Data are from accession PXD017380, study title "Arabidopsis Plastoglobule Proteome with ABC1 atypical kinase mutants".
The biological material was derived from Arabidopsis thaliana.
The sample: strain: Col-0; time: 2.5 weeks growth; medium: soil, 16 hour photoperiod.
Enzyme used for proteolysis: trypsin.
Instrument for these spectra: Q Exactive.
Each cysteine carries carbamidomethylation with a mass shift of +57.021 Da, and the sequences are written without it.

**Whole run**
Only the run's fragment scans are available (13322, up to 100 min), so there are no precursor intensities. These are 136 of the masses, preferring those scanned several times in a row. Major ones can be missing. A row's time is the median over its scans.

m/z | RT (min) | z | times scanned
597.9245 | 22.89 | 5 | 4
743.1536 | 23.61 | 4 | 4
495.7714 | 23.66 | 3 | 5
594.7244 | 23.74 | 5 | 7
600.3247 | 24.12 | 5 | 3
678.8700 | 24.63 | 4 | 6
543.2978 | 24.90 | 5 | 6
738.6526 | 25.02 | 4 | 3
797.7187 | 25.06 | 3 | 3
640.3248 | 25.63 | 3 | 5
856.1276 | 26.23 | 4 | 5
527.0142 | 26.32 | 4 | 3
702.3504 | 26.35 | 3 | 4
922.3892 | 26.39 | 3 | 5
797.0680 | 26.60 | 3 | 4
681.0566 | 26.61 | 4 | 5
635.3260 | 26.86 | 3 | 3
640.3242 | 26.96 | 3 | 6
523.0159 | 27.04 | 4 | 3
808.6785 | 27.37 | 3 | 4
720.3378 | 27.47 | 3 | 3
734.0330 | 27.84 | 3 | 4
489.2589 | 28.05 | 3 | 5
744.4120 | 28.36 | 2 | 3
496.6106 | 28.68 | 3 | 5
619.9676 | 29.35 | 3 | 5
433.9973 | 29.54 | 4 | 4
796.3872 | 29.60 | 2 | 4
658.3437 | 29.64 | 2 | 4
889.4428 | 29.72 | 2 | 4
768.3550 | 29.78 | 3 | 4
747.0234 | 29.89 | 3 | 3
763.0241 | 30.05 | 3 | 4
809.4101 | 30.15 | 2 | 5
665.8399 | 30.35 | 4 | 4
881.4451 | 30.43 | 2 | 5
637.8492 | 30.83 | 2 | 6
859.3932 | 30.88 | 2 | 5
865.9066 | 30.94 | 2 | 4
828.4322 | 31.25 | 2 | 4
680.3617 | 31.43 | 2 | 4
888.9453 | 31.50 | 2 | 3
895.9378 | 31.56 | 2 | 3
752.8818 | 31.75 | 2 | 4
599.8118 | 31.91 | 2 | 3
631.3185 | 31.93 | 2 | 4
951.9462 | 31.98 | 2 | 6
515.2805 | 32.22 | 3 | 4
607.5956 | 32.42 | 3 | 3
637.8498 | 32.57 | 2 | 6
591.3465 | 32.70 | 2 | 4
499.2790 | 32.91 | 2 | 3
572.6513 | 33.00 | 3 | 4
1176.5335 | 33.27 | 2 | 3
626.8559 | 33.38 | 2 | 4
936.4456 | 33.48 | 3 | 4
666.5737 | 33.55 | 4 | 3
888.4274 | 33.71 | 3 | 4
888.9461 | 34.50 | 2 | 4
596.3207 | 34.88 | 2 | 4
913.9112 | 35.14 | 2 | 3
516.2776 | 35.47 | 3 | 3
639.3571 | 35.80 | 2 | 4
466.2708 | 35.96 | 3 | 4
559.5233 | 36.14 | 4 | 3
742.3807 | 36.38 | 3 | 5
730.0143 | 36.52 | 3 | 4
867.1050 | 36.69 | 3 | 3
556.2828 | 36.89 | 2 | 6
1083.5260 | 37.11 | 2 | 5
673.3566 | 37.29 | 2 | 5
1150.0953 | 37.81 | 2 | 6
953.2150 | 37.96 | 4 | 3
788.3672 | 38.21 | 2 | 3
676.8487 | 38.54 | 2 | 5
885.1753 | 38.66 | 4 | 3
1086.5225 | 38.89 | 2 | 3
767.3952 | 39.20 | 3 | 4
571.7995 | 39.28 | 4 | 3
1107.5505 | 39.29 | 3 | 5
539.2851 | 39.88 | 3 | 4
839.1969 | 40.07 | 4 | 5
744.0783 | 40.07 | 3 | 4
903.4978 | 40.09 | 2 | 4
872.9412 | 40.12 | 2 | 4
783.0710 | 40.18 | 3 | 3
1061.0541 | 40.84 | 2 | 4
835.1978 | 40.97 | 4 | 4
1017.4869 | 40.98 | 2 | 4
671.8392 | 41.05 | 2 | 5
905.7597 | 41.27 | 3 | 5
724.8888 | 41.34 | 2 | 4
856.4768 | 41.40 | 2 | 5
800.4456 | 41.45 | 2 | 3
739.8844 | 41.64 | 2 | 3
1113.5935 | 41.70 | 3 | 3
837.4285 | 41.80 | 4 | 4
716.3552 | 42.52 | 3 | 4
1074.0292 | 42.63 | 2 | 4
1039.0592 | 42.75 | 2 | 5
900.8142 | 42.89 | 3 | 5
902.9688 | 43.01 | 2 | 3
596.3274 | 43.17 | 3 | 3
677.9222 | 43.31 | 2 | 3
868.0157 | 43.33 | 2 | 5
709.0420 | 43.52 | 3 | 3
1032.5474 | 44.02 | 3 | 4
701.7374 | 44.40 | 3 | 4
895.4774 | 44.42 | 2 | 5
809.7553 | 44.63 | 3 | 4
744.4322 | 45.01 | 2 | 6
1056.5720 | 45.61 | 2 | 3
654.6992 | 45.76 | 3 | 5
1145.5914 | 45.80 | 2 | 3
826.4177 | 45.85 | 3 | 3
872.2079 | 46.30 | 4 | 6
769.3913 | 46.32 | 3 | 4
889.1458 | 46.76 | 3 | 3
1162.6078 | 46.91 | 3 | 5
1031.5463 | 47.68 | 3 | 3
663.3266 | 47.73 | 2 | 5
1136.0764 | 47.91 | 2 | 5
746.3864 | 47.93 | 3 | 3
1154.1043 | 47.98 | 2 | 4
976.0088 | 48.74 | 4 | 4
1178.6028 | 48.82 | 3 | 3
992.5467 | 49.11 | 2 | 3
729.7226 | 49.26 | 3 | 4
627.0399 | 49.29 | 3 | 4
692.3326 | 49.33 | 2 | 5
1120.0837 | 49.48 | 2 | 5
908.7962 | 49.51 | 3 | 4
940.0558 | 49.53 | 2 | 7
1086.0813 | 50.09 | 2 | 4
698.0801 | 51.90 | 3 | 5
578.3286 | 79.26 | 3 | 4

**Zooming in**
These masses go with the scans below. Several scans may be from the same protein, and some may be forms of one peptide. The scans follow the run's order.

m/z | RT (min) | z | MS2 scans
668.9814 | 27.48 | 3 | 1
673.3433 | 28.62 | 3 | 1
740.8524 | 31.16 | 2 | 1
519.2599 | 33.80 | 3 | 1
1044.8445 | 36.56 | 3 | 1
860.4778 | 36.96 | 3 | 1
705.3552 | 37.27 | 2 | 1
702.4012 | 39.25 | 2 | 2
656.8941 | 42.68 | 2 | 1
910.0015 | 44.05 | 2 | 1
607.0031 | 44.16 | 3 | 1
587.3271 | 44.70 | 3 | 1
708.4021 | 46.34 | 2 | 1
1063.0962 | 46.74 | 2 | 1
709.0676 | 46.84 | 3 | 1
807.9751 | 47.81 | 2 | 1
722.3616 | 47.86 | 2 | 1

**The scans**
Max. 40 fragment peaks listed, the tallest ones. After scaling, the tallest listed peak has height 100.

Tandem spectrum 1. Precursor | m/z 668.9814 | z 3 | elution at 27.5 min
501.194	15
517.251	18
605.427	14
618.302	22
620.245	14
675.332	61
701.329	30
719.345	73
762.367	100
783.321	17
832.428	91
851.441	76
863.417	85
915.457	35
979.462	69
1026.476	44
Peptide: KSD(+14.02)ICTIM(+15.99)YTSGTTGDPK
Probability: 20%
Alternative assignments: K(+14.02)SDICTIM(+15.99)YTSGTTGDPK (15%); anything else (65%)
Annotation for the leading candidate: y7 = 675.332 | y8 = 762.367 | y9 = 863.417 | y10 = 1026.476 | b5 = 618.302 | b6 = 719.345 | b7 = 832.428 | b8 = 979.462 | b6-H2O = 701.329

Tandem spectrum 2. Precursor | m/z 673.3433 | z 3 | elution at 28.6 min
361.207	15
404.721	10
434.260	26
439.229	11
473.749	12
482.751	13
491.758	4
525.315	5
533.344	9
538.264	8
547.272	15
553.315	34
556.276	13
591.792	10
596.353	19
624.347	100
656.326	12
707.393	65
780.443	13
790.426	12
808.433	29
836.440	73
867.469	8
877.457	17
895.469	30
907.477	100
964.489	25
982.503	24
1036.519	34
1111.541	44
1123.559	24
Peptide: GRPIEAPSSSEAESSVLSSK
Probability: 99%
Annotation: y4 = 434.260 | y7 = 707.393 | y8 = 836.440 | y9 = 907.477 | y10 = 1036.519 | y11 = 1123.559 | b5 = 553.315 | b6 = 624.347 | b7 2+ = 361.207 | b8 = 808.433 | b8 2+ = 404.721 | b9 = 895.469 | b10 = 982.503 | b10 2+ = 491.758 | b11 = 1111.541 | b11 2+ = 556.276 | b12 2+ = 591.792 | b8-H2O = 790.426 | b9-H2O = 877.457 | b9-H2O 2+ = 439.229 | b10-H2O = 964.489 | b10-H2O 2+ = 482.751 | b11-H2O 2+ = 547.272 | a5 = 525.315 | a6 = 596.353 | a8 = 780.443 | a9 = 867.469

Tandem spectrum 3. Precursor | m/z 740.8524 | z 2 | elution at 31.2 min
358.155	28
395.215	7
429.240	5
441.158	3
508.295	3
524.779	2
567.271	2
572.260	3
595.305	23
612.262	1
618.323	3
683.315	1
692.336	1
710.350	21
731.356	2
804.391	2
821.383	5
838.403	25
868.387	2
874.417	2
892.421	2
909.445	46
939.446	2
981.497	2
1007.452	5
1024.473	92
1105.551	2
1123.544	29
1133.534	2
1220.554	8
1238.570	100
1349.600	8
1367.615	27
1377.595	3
Peptide: IEDVDAQDSLYGR
Probability: 99%
Annotation: y4 = 508.295 | y6 = 710.350 | y7 = 838.403 | y8 = 909.445 | y9 = 1024.473 | y10 = 1123.544 | y11 = 1238.570 | y12 = 1367.615 | b5 = 572.260 | y6-H2O = 692.336 | y7-NH3 = 821.383 | y8-NH3 = 892.421 | y9-NH3 = 1007.452 | y11-H2O = 1220.554 | y12-H2O = 1349.600

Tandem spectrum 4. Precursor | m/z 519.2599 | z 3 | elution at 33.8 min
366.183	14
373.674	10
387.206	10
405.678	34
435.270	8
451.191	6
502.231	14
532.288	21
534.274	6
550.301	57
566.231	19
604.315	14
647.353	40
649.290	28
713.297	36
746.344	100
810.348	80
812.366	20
Peptide: AIHLDPVPFDM(+15.99)ER
Probability: 99%
Annotation: y3 = 451.191 | y4 = 566.231 | y5 = 713.297 | y6 = 810.348 | y6 2+ = 405.678 | b4 = 435.270 | b5 = 550.301 | b6 = 647.353 | y4-CH4SO = 502.231 | y6-CH4SO = 746.344 | b5-H2O = 532.288

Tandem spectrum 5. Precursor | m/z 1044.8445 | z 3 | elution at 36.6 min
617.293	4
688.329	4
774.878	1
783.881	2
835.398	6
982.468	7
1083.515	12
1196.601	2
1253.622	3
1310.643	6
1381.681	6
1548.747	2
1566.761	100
Peptide: (+42.01)-M(+15.99)FTFFTILSLCFKSWEQIITM(+15.99)EASK
Probability: 50%
Alternative assignments: anything else (50%)
Annotation: y13 2+ = 783.881 | b12 = 1566.761 | y13-H2O 2+ = 774.878 | b12-H2O = 1548.747

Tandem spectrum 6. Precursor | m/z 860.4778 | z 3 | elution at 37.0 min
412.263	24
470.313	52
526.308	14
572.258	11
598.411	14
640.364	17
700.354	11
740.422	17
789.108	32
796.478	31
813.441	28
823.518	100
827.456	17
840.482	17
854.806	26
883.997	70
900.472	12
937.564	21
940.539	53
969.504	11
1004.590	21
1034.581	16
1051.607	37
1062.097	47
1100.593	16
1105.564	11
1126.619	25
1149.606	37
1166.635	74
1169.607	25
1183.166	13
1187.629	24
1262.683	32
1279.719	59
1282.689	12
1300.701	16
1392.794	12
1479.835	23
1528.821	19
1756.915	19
Peptide: VDLEDKISSLSILDNNPQKPVVR
Probability: 99%
Annotation: y4 = 470.313 | y5 = 598.411 | y7 = 823.518 | y7 2+ = 412.263 | y8 = 937.564 | y9 = 1051.607 | y9 2+ = 526.308 | y10 = 1166.635 | y11 = 1279.719 | y11 2+ = 640.364 | y12 = 1392.794 | y13 = 1479.835 | y13 2+ = 740.422 | y15 2+ = 840.482 | y16 2+ = 883.997 | y17 2+ = 940.539 | y18 2+ = 1004.590 | y19 2+ = 1062.097 | y20 2+ = 1126.619 | y21 2+ = 1183.166 | y21 3+ = 789.108 | y22 3+ = 827.456 | b5 = 572.258 | b6 = 700.354 | b7 = 813.441 | b8 = 900.472 | b10 = 1100.593 | b11 = 1187.629 | b12 = 1300.701 | b14 = 1528.821 | b16 = 1756.915 | y9-NH3 = 1034.581 | y10-NH3 = 1149.606 | y11-NH3 = 1262.683 | b9-H2O = 969.504 | b11-H2O = 1169.607 | b12-H2O = 1282.689 | precursor-NH3 3+ = 854.806

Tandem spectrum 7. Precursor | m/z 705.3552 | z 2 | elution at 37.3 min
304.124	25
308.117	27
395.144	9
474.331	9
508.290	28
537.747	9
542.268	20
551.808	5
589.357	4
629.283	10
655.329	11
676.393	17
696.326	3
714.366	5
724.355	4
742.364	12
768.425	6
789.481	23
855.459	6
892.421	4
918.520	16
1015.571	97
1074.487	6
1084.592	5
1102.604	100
Peptide: FCSPELSDIITK
Probability: 99%
Annotation: y4 = 474.331 | y5 = 589.357 | y6 = 676.393 | y7 = 789.481 | y8 = 918.520 | y9 = 1015.571 | y9 2+ = 508.290 | y10 = 1102.604 | y10 2+ = 551.808 | b3 = 395.144 | y10-H2O = 1084.592 | internal-PELSDI = 655.329

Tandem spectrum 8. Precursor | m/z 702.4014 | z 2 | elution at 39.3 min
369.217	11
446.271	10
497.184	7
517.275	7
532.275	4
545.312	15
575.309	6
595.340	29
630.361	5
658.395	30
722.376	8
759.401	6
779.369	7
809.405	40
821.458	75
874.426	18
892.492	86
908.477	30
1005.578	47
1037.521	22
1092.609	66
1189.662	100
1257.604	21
Peptide: ITPSLAYLEQIR
Probability: 99%
Annotation: y4 = 545.312 | y5 = 658.395 | y6 = 821.458 | y7 = 892.492 | y8 = 1005.578 | y9 = 1092.609 | y10 = 1189.662 | y10 2+ = 595.340 | internal-PSLA = 369.217
Probable second peptide in the scan: AKENAPCIVFVDEIDAVGR (3+), giving y5 = 517.275 | y6 = 630.361 | y7 = 759.401 | y8 = 874.426

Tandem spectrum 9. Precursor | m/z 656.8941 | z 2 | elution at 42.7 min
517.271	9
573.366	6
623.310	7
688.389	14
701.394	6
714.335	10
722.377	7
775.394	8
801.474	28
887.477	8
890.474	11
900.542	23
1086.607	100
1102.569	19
Peptide: LLGEVLDEALLK
Probability: 90%
Annotation: y5 = 573.366 | y6 = 688.389 | y7 = 801.474 | y8 = 900.542 | y10 = 1086.607

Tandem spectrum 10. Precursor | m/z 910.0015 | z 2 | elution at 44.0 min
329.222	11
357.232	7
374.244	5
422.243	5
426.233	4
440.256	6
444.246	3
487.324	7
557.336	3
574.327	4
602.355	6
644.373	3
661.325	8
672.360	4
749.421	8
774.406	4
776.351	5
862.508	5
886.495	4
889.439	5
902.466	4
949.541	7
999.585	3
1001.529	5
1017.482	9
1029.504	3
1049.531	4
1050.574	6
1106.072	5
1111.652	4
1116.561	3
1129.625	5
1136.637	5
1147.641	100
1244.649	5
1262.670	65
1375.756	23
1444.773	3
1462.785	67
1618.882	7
Peptide: VTGVSIDPTSLFDIQVK
Probability: 99%
Annotation: y3 = 374.244 | y4 = 487.324 | y5 = 602.355 | y6 = 749.421 | y7 = 862.508 | y8 = 949.541 | y10 = 1147.641 | y10 2+ = 574.327 | y11 = 1262.670 | y12 = 1375.756 | y13 = 1462.785 | y15 = 1618.882 | b5 = 444.246 | b6 = 557.336 | b7 = 672.360 | y10-H2O = 1129.625 | y11-H2O = 1244.649 | y13-H2O = 1444.773 | b5-H2O = 426.233 | internal-PTSLFD = 661.325

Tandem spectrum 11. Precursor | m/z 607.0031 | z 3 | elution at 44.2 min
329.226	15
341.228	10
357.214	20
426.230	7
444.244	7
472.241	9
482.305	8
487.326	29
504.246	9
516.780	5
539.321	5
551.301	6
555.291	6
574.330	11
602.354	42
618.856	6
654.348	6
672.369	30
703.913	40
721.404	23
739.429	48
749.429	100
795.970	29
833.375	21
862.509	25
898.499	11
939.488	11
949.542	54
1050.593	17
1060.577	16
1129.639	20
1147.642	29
The same neutral mass as scan 10, in a different charge state and at about the same time. The peaks in common include scan 10's b7, y4, y5, y6, y7, y8, y10 and y10 2+.
Peptide: VTGVSIDPTSLFDIQVK
Probability: 99%
Annotation: y4 = 487.326 | y5 = 602.354 | y6 = 749.429 | y7 = 862.509 | y8 = 949.542 | y9 = 1050.593 | y10 = 1147.642 | y10 2+ = 574.330 | b4 = 357.214 | b5 = 444.244 | b7 = 672.369 | y10-H2O = 1129.639 | b5-H2O = 426.230 | b6-H2O = 539.321 | b7-H2O = 654.348 | b10-H2O = 939.488 | internal-FDIQ = 504.246

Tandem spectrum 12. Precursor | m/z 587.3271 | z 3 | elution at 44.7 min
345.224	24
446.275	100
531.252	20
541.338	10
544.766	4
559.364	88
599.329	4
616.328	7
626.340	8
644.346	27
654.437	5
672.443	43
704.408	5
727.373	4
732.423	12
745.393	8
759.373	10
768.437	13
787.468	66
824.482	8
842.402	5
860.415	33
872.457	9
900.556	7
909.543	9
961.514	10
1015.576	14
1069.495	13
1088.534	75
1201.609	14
Peptide: TDKWITDLDLLTGLR
Probability: 99%
Annotation: y3 = 345.224 | y4 = 446.275 | y5 = 559.364 | y6 = 672.443 | y7 = 787.468 | y8 = 900.556 | y9 = 1015.576 | b4 = 531.252 | b5 = 644.346 | b6 = 745.393 | b7 = 860.415 | b9 = 1088.534 | b9 2+ = 544.766 | b10 = 1201.609 | y5-H2O = 541.338 | y6-H2O = 654.437 | b5-H2O = 626.340 | b6-H2O = 727.373 | b7-H2O = 842.402

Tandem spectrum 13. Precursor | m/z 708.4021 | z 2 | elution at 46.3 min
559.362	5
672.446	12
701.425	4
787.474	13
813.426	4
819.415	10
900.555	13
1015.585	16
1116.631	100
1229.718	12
Relative to scan 12, this peptide measures about 344.17 Da lighter. Recurring here: scan 12's y5, y6, y7, y8 and y9.
Peptide: WITDLDLLTGLR
Probability: 99%
Annotation: y5 = 559.362 | y6 = 672.446 | y7 = 787.474 | y8 = 900.555 | y9 = 1015.585 | y10 = 1116.631 | y11 = 1229.718

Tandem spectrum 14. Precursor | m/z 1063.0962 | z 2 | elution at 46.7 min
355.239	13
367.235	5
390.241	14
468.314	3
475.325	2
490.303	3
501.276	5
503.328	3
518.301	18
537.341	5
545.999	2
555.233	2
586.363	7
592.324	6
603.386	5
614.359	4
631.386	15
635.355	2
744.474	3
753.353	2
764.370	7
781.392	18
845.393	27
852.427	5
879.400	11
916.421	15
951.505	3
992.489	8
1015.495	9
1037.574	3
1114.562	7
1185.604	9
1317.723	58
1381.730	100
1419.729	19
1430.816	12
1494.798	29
Peptide: YLIQILPVAVVAPM(+15.99)YFSGK
Probability: 99%
Annotation: y7 = 845.393 | y8 = 916.421 | y9 = 1015.495 | y10 = 1114.562 | y11 = 1185.604 | y13 = 1381.730 | y14 = 1494.798 | b3 = 390.241 | b4 = 518.301 | b5 = 631.386 | b6 = 744.474 | y7-CH4SO = 781.392 | y8-CH4SO = 852.427 | y9-CH4SO = 951.505 | y13-CH4SO = 1317.723 | y14-CH4SO = 1430.816 | b4-NH3 = 501.276 | b5-NH3 = 614.359 | a4 = 490.303 | a5 = 603.386 | internal-LIQ = 355.239 | internal-PVAV = 367.235 | internal-PVAVVA = 537.341 | internal-PM(+15.99)YF = 555.233

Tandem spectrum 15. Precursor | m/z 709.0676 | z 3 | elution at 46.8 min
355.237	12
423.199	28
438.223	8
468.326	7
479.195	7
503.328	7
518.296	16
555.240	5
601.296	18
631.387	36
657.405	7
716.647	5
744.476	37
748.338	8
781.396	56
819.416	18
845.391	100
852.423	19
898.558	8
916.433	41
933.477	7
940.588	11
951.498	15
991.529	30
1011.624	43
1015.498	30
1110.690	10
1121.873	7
The same neutral mass as scan 14, at another charge and at about the same time. The peaks in common include scan 14's b4, b5, b6, y7, y8 and y9.
Peptide: YLIQILPVAVVAPM(+15.99)YFSGK
Probability: 99%
Annotation: y5 = 601.296 | y6 = 748.338 | y7 = 845.391 | y7 2+ = 423.199 | y8 = 916.433 | y9 = 1015.498 | b4 = 518.296 | b5 = 631.387 | b6 = 744.476 | b8 = 940.588 | b9 = 1011.624 | b10 = 1110.690 | y7-CH4SO = 781.396 | y9-CH4SO = 951.498 | internal-LIQ = 355.237 | internal-APM(+15.99)Y = 479.195

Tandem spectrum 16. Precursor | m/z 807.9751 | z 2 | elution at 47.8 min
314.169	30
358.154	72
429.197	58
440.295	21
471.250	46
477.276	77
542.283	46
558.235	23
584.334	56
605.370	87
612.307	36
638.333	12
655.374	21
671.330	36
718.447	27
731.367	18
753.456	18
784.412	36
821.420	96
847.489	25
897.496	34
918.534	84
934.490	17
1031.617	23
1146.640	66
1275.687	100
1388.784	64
Peptide: LLIEDLAELKPTIF
Probability: 99%
Annotation: y4 = 477.276 | y5 = 605.370 | y6 = 718.447 | y7 = 847.489 | y8 = 918.534 | y9 = 1031.617 | y10 = 1146.640 | y11 = 1275.687 | y11 2+ = 638.333 | y12 = 1388.784 | b5 = 584.334 | b8 = 897.496 | internal-LAE = 314.169 | internal-EDLA = 429.197 | internal-LIED = 471.250

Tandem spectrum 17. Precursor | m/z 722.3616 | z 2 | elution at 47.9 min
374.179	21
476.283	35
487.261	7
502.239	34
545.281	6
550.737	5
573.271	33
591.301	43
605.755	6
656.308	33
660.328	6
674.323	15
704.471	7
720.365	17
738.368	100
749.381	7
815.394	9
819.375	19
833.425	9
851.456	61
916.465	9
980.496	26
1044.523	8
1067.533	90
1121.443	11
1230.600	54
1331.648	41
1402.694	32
Peptide: unassigned

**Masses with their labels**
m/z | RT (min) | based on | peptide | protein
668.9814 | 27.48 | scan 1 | KSD(+14.02)ICTIM(+15.99)YTSGTTGDPK (only a guess) | LACS4, if the peptide is right
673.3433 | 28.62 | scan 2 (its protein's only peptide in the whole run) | GRPIEAPSSSEAESSVLSSK | GPI transamidase component Gpi16 subunit family protein (A0A384K908) (rests on one peptide)
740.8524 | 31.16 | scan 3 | IEDVDAQDSLYGR | ABCC2
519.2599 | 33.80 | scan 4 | AIHLDPVPFDM(+15.99)ER | LACS4
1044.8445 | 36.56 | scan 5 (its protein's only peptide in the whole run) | (+42.01)-M(+15.99)FTFFTILSLCFKSWEQIITM(+15.99)EASK (uncertain) | SOT11, if the peptide is right (rests on one peptide)
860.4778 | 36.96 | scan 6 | VDLEDKISSLSILDNNPQKPVVR | PHS2
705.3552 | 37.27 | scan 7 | FCSPELSDIITK | PHS2
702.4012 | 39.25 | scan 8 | ITPSLAYLEQIR | At1g50920
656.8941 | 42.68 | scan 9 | LLGEVLDEALLK | SEC15B
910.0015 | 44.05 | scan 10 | VTGVSIDPTSLFDIQVK | PHS2
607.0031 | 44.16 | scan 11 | VTGVSIDPTSLFDIQVK | PHS2
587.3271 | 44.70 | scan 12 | TDKWITDLDLLTGLR | PHS2
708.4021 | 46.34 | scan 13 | WITDLDLLTGLR | PHS2
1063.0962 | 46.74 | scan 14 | YLIQILPVAVVAPM(+15.99)YFSGK | ABCC2
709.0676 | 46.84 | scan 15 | YLIQILPVAVVAPM(+15.99)YFSGK | ABCC2
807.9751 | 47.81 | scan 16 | LLIEDLAELKPTIF | LACS4
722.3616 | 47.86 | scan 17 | unknown | -

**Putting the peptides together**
- Scans 3, 14 and 15: 2 peptides of ABC transporter D family member 2, chloroplastic (ABCC2, Q6NLC1). These scans cover residues 322-340 and 684-696 of its 706 residues.
- Scans 4 and 16: 2 peptides of Long chain acyl-CoA synthetase 4 (LACS4, Q9T0A0). These scans cover residues 306-319 and 617-629 of its 666 residues. Scan 1 may belong here too.
- Scans 6, 7, 10, 11, 12 and 13: 5 peptides of Alpha-glucan phosphorylase 2, cytosolic (PHS2, Q9SD76). These scans cover residues 421-443, 497-508, 512-526 and 556-572 of its 841 residues.